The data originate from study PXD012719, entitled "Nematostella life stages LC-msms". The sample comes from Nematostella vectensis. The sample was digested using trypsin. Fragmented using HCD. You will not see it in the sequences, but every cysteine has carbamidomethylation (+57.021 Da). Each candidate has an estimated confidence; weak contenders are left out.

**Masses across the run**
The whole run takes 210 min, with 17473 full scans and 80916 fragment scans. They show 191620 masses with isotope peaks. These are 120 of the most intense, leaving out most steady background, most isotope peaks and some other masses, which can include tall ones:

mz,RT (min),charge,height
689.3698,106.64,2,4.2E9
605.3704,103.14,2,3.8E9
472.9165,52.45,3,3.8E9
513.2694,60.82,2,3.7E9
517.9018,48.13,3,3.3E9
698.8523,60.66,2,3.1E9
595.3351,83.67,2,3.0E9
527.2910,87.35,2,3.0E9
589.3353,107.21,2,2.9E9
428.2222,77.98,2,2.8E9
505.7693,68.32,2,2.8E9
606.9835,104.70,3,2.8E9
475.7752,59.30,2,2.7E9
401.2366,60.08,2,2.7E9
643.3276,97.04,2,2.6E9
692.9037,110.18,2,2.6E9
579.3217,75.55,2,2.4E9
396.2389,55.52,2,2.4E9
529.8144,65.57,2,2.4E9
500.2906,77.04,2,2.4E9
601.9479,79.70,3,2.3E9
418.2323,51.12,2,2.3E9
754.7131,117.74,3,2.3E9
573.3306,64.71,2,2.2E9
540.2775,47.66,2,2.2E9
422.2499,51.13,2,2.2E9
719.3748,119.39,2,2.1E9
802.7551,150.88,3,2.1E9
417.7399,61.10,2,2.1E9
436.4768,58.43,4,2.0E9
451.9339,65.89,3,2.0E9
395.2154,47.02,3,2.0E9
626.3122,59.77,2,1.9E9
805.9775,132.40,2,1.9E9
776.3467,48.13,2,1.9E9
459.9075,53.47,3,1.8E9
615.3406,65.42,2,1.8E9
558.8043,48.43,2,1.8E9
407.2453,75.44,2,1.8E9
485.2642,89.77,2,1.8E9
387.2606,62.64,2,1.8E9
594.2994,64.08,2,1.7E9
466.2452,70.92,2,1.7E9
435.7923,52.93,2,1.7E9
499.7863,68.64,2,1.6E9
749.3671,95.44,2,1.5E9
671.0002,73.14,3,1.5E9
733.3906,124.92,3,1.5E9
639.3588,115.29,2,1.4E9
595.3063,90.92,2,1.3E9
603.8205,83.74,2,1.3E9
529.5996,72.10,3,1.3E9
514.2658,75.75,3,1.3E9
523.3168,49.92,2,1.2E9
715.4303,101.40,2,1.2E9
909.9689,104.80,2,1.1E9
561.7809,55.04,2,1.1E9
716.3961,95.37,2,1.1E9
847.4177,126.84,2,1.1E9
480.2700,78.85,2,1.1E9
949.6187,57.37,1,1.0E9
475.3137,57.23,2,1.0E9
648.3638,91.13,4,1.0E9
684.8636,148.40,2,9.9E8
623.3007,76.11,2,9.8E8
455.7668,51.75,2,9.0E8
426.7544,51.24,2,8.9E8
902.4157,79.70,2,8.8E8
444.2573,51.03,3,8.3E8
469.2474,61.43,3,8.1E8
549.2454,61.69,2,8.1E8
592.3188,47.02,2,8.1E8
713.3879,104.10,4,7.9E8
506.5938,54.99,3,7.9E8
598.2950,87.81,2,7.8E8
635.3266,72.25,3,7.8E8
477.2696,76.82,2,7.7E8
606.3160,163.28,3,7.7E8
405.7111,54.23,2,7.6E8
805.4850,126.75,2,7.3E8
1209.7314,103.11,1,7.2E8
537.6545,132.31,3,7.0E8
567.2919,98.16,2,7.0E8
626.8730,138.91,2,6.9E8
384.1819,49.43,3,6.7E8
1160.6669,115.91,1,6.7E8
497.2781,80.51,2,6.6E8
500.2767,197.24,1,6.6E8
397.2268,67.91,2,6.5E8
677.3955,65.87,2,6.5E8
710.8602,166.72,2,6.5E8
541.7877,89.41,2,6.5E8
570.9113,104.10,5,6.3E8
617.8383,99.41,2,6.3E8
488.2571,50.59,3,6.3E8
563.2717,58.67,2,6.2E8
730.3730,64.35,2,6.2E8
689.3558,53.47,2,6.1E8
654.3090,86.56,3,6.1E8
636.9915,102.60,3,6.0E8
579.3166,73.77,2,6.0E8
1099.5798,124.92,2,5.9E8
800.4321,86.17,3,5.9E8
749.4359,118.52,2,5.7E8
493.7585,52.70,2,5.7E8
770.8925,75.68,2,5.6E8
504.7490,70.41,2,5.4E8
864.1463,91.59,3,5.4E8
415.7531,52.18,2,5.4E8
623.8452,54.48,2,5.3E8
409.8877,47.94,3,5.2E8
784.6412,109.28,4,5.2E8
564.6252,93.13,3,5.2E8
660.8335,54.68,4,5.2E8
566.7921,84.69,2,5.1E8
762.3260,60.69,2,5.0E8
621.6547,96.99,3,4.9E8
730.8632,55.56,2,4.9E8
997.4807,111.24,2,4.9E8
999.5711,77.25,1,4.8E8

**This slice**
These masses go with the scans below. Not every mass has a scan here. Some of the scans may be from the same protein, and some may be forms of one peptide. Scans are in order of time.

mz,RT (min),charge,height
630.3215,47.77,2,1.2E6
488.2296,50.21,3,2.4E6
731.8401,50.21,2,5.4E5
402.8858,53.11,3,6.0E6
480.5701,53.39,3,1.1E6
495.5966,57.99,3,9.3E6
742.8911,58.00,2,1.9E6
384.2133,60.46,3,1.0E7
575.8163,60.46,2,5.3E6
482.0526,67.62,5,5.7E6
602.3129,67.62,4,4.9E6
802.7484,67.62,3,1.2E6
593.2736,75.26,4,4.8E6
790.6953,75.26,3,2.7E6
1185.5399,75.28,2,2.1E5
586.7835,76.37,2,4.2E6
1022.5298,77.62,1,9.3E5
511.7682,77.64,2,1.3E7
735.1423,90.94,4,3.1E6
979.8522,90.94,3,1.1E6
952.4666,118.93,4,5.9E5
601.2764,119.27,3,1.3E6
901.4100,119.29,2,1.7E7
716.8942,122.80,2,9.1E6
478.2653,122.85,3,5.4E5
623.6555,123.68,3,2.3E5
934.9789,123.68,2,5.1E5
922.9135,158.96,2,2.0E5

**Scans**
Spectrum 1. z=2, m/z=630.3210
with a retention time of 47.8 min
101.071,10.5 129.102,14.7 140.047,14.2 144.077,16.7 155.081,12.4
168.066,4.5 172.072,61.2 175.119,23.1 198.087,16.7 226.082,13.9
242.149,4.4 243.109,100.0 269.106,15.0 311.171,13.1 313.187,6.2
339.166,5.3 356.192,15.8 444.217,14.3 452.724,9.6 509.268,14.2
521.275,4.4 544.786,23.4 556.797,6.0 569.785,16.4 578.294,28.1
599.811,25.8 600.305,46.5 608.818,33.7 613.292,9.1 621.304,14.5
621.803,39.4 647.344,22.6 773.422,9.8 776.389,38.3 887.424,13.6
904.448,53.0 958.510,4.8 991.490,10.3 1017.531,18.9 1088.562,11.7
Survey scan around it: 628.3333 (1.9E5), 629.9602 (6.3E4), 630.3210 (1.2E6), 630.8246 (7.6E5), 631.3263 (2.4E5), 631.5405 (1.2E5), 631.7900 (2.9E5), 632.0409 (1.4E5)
Best hit: [+43.0058]-QALQETNKER (high)
Matched peaks: 175.119 y1 | 647.344 y5 | 776.389 y6 | 904.448 y7 | 452.724 y7 2+ | 1017.531 y8 | 509.268 y8 2+ | 1088.562 y9 | 544.786 y9 2+ | 172.072 b1 | 243.109 b2 | 356.192 b3 | 613.292 b5 | 887.424 y7-NH3 | 444.217 y7-NH3 2+ | 226.082 b2-NH3 | 339.166 b3-NH3 | 144.077 a1 | 621.803 precursor-NH3 2+ | 242.149 int(LQ) | 313.187 int(ALQ) | 101.071 imm Q

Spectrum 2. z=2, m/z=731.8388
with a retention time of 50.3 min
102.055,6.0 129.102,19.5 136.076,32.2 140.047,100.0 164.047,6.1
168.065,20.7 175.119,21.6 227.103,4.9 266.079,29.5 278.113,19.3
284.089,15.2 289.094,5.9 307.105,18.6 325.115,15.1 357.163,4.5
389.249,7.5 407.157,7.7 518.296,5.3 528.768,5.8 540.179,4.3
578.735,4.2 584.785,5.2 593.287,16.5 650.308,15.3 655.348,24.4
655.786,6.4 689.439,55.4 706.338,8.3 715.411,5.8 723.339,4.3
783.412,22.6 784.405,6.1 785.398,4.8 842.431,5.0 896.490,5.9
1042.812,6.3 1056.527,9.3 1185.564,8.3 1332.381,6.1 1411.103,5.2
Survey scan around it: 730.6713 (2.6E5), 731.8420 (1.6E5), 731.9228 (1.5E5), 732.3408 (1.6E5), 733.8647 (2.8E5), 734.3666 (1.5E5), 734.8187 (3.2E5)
Best hit: YNECIQHETLR (very high)
Matched peaks: 175.119 y1 | 389.249 y3 | 518.296 y4 | 655.348 y5 | 783.412 y6 | 896.490 y7 | 1056.527 y8 | 528.768 y8 2+ | 1185.564 y9 | 593.287 y9 2+ | 650.308 y10 2+ | 278.113 b2 | 407.157 b3 | 584.785 y9-NH3 2+ | 723.339 precursor-NH3 2+ | 102.055 imm E | 136.076 imm Y

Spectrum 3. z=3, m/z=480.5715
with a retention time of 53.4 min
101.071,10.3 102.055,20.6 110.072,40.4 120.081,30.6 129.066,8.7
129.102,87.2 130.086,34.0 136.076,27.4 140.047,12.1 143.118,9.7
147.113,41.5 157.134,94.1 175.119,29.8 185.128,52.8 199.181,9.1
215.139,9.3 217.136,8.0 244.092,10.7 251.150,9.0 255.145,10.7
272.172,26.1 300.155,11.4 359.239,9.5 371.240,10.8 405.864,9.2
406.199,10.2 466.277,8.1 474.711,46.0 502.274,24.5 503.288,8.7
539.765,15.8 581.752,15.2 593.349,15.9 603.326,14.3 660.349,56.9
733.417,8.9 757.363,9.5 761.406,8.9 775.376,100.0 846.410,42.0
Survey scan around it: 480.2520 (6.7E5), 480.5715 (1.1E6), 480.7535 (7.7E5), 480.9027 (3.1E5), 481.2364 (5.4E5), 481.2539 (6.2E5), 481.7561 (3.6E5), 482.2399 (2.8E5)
Best hit: [-17.0265]-QLHERGEDMTLK (high)
Matched peaks: 147.113 y1 | 539.765 y9 2+ | 405.864 y10 3+ | 474.711 b8 2+ | 129.102 y1-H2O | 130.086 y1-NH3 | 775.376 y7-H2O | 581.752 b10-H2O 2+ | 101.071 imm Q | 102.055 imm E | 110.072 imm H | 406.199 y10 3+ 13C

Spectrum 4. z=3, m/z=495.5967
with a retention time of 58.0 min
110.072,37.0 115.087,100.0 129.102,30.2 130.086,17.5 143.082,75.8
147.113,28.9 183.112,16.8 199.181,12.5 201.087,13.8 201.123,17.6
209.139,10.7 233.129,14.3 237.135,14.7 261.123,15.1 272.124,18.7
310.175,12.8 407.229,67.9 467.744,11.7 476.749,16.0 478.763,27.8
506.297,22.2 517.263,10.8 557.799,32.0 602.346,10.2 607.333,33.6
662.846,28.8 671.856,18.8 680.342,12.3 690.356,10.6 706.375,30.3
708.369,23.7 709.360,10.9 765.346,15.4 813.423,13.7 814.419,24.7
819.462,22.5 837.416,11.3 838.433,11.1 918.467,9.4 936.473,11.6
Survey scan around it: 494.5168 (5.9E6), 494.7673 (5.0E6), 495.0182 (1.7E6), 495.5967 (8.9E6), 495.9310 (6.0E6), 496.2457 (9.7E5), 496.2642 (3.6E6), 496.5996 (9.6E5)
Best hit: AAEVGTHLAEVPYK (very high)
Matched peaks: 147.113 y1 | 310.175 y2 | 407.229 y3 | 506.297 y4 | 706.375 y6 | 819.462 y7 | 478.763 y8 2+ | 557.799 y10 2+ | 607.333 y11 2+ | 671.856 y12 2+ | 143.082 b2 | 272.124 b3 | 129.102 y1-H2O | 130.086 y1-NH3 | 662.846 y12-H2O 2+ | 115.087 a2 | 201.087 int(AE) | 233.129 int(PY-CO) | 261.123 int(PY) | 110.072 imm H

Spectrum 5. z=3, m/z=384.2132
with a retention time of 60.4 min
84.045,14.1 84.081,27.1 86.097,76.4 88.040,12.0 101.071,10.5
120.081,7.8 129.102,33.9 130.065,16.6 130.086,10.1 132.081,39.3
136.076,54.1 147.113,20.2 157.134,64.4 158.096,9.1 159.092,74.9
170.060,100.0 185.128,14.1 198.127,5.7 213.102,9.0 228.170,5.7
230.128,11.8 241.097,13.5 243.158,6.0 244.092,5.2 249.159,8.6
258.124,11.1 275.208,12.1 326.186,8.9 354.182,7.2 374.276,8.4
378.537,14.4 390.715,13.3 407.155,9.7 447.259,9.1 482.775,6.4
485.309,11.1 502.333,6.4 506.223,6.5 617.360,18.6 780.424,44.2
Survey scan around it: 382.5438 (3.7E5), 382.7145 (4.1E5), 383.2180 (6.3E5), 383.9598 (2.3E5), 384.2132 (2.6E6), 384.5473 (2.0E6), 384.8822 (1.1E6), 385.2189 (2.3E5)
Best hit: WAIYDQVKK (very high)
Matched peaks: 147.113 y1 | 275.208 y2 | 374.276 y3 | 502.333 y4 | 617.360 y5 | 780.424 y6 | 390.715 y6 2+ | 447.259 y7 2+ | 482.775 y8 2+ | 258.124 b2 | 129.102 y1-H2O | 130.086 y1-NH3 | 485.309 y4-NH3 | 243.158 y4-NH3 2+ | 230.128 a2 | 378.537 precursor-NH3 3+ | 157.134 int(AI-CO) | 185.128 int(AI) | 228.170 int(VK) | 244.092 int(DQ) | 407.155 int(YDQ) | 506.223 int(YDQV) | 84.045 imm Q-NH3 | 84.081 imm K-NH3 | 86.097 imm L/I | 88.040 imm D | 101.071 imm Q | 136.076 imm Y | 159.092 imm W

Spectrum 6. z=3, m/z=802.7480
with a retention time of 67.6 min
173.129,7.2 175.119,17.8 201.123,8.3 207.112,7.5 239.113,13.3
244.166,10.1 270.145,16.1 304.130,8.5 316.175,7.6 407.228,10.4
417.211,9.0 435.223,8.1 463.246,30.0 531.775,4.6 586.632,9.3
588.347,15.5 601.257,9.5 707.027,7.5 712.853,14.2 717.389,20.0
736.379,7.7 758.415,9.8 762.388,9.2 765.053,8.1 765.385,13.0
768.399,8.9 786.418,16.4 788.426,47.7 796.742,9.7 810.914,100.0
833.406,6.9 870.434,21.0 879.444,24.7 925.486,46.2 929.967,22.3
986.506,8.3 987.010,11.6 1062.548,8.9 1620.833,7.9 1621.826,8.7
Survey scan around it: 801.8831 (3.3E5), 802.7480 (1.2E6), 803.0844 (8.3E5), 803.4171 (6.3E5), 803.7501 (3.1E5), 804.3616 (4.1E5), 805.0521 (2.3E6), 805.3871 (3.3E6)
Best hit: LSSFLTHPVFNTHHAETNVVR (very high)
Matched peaks: 175.119 y1 | 588.347 y5 | 717.389 y6 | 788.426 y7 | 925.486 y8 | 463.246 y8 2+ | 1062.548 y9 | 531.775 y9 2+ | 712.853 y12 2+ | 762.388 y13 2+ | 1620.833 y14 | 810.914 y14 2+ | 879.444 y15 2+ | 929.967 y16 2+ | 986.506 y17 2+ | 707.027 y18 3+ | 765.053 y20 3+ | 201.123 b2 | 435.223 b4 | 786.418 b7 | 870.434 y15-H2O 2+ | 270.145 b3-H2O | 417.211 b4-H2O | 768.399 b7-H2O | 173.129 a2 | 407.228 a4 | 758.415 a7 | 796.742 precursor-H2O 3+ | 239.113 int(TH) | 765.385 y20 3+ 13C | 987.010 y17 2+ 13C | 1621.826 y14 13C

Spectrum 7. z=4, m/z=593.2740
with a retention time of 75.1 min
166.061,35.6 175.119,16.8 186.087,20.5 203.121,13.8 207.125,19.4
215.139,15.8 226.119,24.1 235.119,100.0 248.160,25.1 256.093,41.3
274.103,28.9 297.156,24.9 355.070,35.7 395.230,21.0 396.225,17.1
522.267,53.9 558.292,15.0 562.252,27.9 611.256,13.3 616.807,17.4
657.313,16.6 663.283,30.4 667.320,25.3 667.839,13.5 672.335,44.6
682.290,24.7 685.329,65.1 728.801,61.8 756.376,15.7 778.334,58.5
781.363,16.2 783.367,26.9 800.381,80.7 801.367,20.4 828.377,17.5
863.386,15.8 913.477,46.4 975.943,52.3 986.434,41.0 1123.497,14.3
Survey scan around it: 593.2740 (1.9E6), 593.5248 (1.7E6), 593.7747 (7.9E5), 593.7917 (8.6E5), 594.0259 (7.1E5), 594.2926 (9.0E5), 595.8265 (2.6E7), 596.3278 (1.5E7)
Best hit: NAPHPQAVVMSDHWDYPYSR (very high)
Matched peaks: 175.119 y1 | 522.267 y4 | 685.329 y5 | 986.434 y7 | 1123.497 y8 | 562.252 y8 2+ | 663.283 y10 2+ | 728.801 y11 2+ | 778.334 y12 2+ | 863.386 y14 2+ | 975.943 y16 2+ | 186.087 b2 | 667.320 y5-H2O | 611.256 y9-NH3 2+ | 297.156 int(PQA) | 396.225 int(PQAV)

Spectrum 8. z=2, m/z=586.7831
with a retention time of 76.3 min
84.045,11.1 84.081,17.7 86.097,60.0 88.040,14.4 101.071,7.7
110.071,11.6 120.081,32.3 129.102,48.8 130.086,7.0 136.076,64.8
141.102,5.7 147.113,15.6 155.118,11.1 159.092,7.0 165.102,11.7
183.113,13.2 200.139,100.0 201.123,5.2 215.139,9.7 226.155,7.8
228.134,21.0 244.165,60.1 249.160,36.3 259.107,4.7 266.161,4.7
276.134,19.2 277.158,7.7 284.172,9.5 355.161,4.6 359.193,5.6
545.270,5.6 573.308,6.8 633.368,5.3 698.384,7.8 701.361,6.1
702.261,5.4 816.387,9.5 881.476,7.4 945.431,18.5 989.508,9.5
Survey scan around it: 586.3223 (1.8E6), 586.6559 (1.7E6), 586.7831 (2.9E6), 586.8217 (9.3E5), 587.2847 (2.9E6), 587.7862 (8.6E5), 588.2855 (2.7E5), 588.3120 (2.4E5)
Best hit: NIEDGVWDPK (very high)
Matched peaks: 147.113 y1 | 244.165 y2 | 359.193 y3 | 545.270 y4 | 701.361 y6 | 816.387 y7 | 945.431 y8 | 228.134 b2 | 129.102 y1-H2O | 130.086 y1-NH3 | 226.155 y2-H2O | 200.139 a2 | 84.045 imm E-H2O | 84.081 imm K-NH3 | 86.097 imm L/I | 88.040 imm D | 159.092 imm W

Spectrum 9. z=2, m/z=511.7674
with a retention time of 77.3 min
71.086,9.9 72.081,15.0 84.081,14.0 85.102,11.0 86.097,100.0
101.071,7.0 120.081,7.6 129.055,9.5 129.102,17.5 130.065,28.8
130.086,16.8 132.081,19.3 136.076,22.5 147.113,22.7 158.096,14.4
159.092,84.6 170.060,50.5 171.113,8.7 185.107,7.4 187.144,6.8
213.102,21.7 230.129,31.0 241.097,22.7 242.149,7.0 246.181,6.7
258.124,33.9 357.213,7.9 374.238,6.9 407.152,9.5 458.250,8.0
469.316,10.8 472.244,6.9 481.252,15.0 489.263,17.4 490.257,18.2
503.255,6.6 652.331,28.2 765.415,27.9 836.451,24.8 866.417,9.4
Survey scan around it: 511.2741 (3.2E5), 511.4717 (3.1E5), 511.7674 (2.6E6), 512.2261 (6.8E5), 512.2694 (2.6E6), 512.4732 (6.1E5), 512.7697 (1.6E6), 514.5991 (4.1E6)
Against scan 5, this peptide measures about 128.10 Da lighter. Recurring here: scan 5's b2 and y1. Moved by the same mass: that scan's y3 to 246.181 (y2 here), y4 to 374.238 (y3 here), y5 to 489.263 (y4 here), y6 to 652.331 (y5 here).
Best hit: WAIYDQVK (very high)
Matched peaks: 147.113 y1 | 246.181 y2 | 374.238 y3 | 489.263 y4 | 652.331 y5 | 765.415 y6 | 836.451 y7 | 258.124 b2 | 129.102 y1-H2O | 130.086 y1-NH3 | 357.213 y3-NH3 | 472.244 y4-NH3 | 230.129 a2 | 503.255 precursor-NH3 2+ | 72.081 imm V | 84.081 imm K-NH3 | 86.097 imm L/I | 101.071 imm Q | 136.076 imm Y | 159.092 imm W

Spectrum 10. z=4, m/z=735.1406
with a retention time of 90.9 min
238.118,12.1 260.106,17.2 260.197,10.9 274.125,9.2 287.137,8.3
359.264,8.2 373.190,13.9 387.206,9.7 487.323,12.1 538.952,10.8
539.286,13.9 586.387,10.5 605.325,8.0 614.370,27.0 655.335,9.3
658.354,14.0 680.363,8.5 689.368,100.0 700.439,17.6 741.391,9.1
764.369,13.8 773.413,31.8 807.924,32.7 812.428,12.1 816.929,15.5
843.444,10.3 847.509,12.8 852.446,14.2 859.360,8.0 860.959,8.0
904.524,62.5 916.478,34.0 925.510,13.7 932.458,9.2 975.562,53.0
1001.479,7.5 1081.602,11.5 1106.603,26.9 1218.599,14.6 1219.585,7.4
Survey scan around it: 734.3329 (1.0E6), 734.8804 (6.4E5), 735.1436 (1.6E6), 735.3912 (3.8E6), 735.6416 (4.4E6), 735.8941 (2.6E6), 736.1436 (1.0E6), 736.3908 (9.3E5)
Best hit: KVCLIPVSAHGTNPASAQMAGFNVQVIK (very high)
Matched peaks: 260.197 y2 | 359.264 y3 | 487.323 y4 | 586.387 y5 | 700.439 y6 | 847.509 y7 | 904.524 y8 | 975.562 y9 | 1106.603 y10 | 614.370 b5 | 689.368 b13 2+ | 773.413 b15 2+ | 816.929 b16 2+ | 852.446 b17 2+ | 916.478 b18 2+ | 680.363 b13-H2O 2+ | 807.924 b16-H2O 2+ | 843.444 b17-H2O 2+ | 287.137 int(SAQ) | 373.190 int(VCL) | 387.206 int(CLI)
Probably mixed in: GMAGAGVLAGFDKFK (2+, m/z 734.88): 260.106 b3 | 741.391 y6 | 812.428 y7 | 925.510 y8 | 1081.602 y10

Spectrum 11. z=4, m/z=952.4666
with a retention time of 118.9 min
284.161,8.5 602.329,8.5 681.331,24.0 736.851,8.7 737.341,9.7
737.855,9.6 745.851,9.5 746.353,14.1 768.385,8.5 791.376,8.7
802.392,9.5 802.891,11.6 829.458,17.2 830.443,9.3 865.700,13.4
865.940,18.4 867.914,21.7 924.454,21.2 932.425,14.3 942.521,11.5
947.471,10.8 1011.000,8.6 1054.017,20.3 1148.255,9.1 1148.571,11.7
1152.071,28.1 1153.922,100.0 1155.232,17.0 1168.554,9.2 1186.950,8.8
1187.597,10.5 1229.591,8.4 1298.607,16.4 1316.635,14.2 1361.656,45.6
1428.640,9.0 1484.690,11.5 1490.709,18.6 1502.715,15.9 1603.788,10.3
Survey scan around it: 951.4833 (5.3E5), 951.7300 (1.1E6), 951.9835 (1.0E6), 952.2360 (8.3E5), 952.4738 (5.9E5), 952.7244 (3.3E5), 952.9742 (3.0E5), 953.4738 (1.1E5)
Best hit: LQDYGFHAPTVSWPVSTALMIEPTESESKAELDR picked at isotope +2 (high)
Matched peaks: 947.471 y8 | 1361.656 y12 | 681.331 y12 2+ | 1490.709 y13 | 745.851 y13 2+ | 1603.788 y14 | 802.392 y14 2+ | 867.914 y15 2+ | 924.454 y16 2+ | 1054.017 y19 2+ | 1152.071 y21 2+ | 768.385 y21 3+ | 932.425 b8 | 1229.591 b11 | 1316.635 b12 | 1502.715 b13 | 736.851 y13-H2O 2+ | 737.341 y13-NH3 2+ | 1298.607 b12-H2O | 1484.690 b13-H2O | 791.376 b14-H2O 2+ | 284.161 int(PVS) | 746.353 y13 2+ 13C | 802.891 y14 2+ 13C

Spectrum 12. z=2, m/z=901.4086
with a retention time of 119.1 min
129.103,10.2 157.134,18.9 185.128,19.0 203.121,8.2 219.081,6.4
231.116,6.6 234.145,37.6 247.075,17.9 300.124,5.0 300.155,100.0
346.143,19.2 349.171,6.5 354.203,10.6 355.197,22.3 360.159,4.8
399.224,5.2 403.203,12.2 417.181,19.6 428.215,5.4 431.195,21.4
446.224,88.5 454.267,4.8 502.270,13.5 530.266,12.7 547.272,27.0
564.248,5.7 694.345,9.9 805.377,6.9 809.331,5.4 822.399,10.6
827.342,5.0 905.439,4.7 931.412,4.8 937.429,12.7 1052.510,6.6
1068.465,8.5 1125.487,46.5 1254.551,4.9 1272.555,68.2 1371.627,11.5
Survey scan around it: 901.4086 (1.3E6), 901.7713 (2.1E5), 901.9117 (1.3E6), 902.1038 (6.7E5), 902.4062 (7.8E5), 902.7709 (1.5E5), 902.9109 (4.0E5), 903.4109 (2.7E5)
Best hit: ALDMVFGMDQFTPDSK (very high)
Matched peaks: 234.145 y2 | 349.171 y3 | 446.224 y4 | 547.272 y5 | 694.345 y6 | 822.399 y7 | 937.429 y8 | 1068.465 y9 | 1125.487 y10 | 1272.555 y11 | 1371.627 y12 | 185.128 b2 | 300.155 b3 | 431.195 b4 | 530.266 b5 | 129.103 y1-H2O | 428.215 y4-H2O | 805.377 y7-NH3 | 1254.551 y11-H2O | 157.134 a2 | 403.203 a4 | 502.270 a5 | 203.121 int(MV-CO) | 219.081 int(DM-CO) | 231.116 int(MV) | 247.075 int(DM) | 346.143 int(DMV) | 360.159 int(LDM)

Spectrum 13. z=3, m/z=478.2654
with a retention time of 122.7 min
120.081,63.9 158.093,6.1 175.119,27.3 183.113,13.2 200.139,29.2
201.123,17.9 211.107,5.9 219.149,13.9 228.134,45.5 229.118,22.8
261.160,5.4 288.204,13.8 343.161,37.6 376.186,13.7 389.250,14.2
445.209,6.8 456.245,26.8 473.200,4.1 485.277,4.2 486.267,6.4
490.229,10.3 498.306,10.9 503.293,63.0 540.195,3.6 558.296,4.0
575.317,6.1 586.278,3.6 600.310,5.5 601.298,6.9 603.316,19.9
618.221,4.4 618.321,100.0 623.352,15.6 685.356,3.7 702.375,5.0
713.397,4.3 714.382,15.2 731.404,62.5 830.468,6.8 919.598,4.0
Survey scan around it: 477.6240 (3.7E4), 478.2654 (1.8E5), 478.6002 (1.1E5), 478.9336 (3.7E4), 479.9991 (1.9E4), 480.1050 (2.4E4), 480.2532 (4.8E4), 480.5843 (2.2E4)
Best hit: NLDIFVLDNTLR (very high)
Matched peaks: 175.119 y1 | 288.204 y2 | 389.250 y3 | 503.293 y4 | 618.321 y5 | 731.404 y6 | 830.468 y7 | 228.134 b2 | 343.161 b3 | 456.245 b4 | 603.316 b5 | 702.375 b6 | 158.093 y1-NH3 | 485.277 y4-H2O | 486.267 y4-NH3 | 600.310 y5-H2O | 601.298 y5-NH3 | 713.397 y6-H2O | 714.382 y6-NH3 | 211.107 b2-NH3 | 685.356 b6-NH3 | 200.139 a2 | 575.317 a5 | 201.123 int(LD-CO) | 229.118 int(LD) | 261.160 int(IF) | 376.186 int(DIF) | 120.081 imm F

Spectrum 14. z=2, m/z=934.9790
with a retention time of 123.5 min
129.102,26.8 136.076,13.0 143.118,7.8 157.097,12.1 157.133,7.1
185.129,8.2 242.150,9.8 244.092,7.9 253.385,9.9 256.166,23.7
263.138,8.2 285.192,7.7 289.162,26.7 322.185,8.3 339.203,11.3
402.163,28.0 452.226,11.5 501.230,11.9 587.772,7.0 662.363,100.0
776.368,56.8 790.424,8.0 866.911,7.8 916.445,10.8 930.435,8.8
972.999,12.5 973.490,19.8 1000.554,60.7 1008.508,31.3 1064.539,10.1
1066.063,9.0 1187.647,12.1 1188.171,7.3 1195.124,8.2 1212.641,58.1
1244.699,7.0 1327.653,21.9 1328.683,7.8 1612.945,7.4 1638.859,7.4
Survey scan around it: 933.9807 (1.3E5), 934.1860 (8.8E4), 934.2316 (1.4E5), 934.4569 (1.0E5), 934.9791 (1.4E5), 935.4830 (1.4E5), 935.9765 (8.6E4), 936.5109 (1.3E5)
Best hit: [+43.0058]-IVTGQDPDPLQPIYGGR (high)
Matched peaks: 289.162 y3 | 452.226 y4 | 662.363 y6 | 790.424 y7 | 1000.554 y9 | 1212.641 y11 | 1327.653 y12 | 157.097 b1 | 256.166 b2 | 339.203 b3-H2O | 129.102 a1 | 242.150 int(LQ) | 244.092 int(QD) | 402.163 int(TGQD) | 136.076 imm Y

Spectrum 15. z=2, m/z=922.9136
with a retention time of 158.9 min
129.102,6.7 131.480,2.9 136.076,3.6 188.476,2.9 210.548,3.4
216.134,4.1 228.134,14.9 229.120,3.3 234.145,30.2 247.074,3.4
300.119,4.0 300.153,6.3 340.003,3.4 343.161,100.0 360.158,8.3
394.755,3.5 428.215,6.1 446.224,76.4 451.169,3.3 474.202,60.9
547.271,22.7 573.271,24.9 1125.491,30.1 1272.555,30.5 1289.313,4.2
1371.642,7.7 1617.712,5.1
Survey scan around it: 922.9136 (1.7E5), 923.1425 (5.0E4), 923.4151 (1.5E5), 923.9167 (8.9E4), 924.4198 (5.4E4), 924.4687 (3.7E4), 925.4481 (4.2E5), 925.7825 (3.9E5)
Against scan 12, the neutral mass is about 43.01 Da heavier. The peaks in common include that scan's y2, y4, y5, y10 and y11. Moved by the same mass: that scan's b2 to 228.134, b3 to 343.161, b4 to 474.202, b5 to 573.271.
Best hit: [+43.0058]-ALDMVFGMDQFTPDSK (high)
Matched peaks: 234.145 y2 | 446.224 y4 | 547.271 y5 | 1125.491 y10 | 1272.555 y11 | 228.134 b2 | 343.161 b3 | 474.202 b4 | 573.271 b5 | 129.102 y1-H2O | 216.134 y2-H2O | 428.215 y4-H2O | 229.120 int(LD) | 247.074 int(DM) | 300.119 int(PDS) | 360.158 int(LDM)

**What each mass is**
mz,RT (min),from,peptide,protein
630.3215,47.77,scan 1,[+43.0058]-QALQETNKER,Uncharacterized protein (A7SN52)
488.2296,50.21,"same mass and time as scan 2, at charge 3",YNECIQHETLR,Ubiquitin-conjugating enzyme E2 Z (A7RGR4)
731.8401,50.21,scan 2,YNECIQHETLR,Ubiquitin-conjugating enzyme E2 Z (A7RGR4)
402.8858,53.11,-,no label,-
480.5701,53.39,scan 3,[-17.0265]-QLHERGEDMTLK,Uncharacterized protein (A7SN52)
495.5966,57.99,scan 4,AAEVGTHLAEVPYK,glycine dehydrogenase (aminomethyl-transferring) (A7SR35)
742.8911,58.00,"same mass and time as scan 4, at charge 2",AAEVGTHLAEVPYK,glycine dehydrogenase (aminomethyl-transferring) (A7SR35)
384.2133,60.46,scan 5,WAIYDQVKK,Uncharacterized protein (A7SN52)
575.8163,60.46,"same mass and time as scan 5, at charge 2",WAIYDQVKK,Uncharacterized protein (A7SN52)
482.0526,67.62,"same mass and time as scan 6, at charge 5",LSSFLTHPVFNTHHAETNVVR,glycine dehydrogenase (aminomethyl-transferring) (A7SR35)
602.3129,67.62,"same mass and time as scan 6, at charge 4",LSSFLTHPVFNTHHAETNVVR,glycine dehydrogenase (aminomethyl-transferring) (A7SR35)
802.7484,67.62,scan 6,LSSFLTHPVFNTHHAETNVVR,glycine dehydrogenase (aminomethyl-transferring) (A7SR35)
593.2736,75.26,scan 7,NAPHPQAVVMSDHWDYPYSR,glycine dehydrogenase (aminomethyl-transferring) (A7SR35)
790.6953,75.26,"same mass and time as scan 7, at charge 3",NAPHPQAVVMSDHWDYPYSR,glycine dehydrogenase (aminomethyl-transferring) (A7SR35)
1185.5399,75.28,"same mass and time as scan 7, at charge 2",NAPHPQAVVMSDHWDYPYSR,glycine dehydrogenase (aminomethyl-transferring) (A7SR35)
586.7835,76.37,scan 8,NIEDGVWDPK,glycine dehydrogenase (aminomethyl-transferring) (A7SR35)
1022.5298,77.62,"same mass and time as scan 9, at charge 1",WAIYDQVK,Uncharacterized protein (A7SN52)
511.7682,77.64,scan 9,WAIYDQVK,Uncharacterized protein (A7SN52)
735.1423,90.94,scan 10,KVCLIPVSAHGTNPASAQMAGFNVQVIK,a variant or close relative of glycine dehydrogenase (aminomethyl-transferring) (A7SR35)
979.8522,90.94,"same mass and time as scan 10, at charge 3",KVCLIPVSAHGTNPASAQMAGFNVQVIK,a variant or close relative of glycine dehydrogenase (aminomethyl-transferring) (A7SR35)
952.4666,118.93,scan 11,LQDYGFHAPTVSWPVSTALMIEPTESESKAELDR picked at isotope +2,glycine dehydrogenase (aminomethyl-transferring) (A7SR35)
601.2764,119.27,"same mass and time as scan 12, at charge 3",ALDMVFGMDQFTPDSK,a variant or close relative of Uncharacterized protein (A7SN52)
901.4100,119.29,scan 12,ALDMVFGMDQFTPDSK,a variant or close relative of Uncharacterized protein (A7SN52)
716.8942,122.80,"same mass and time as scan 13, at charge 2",NLDIFVLDNTLR,Uncharacterized protein (A7SN52)
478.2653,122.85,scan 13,NLDIFVLDNTLR,Uncharacterized protein (A7SN52)
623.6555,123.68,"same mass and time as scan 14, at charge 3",[+43.0058]-IVTGQDPDPLQPIYGGR,a variant or close relative of Uncharacterized protein (A7SN52)
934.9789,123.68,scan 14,[+43.0058]-IVTGQDPDPLQPIYGGR,a variant or close relative of Uncharacterized protein (A7SN52)
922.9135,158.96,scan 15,[+43.0058]-ALDMVFGMDQFTPDSK,a variant or close relative of Uncharacterized protein (A7SN52)

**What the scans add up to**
- Scans 1, 3, 5, 9, 12, 13, 14 and 15: 7 peptides of Uncharacterized protein (NEMVEDRAFT_v1g246312, A7SN52) or of its close relatives.
- Scans 4, 6, 7, 8, 10 and 11: 6 peptides of glycine dehydrogenase (aminomethyl-transferring) (NEMVEDRAFT_v1g173380, A7SR35) or of its close relatives.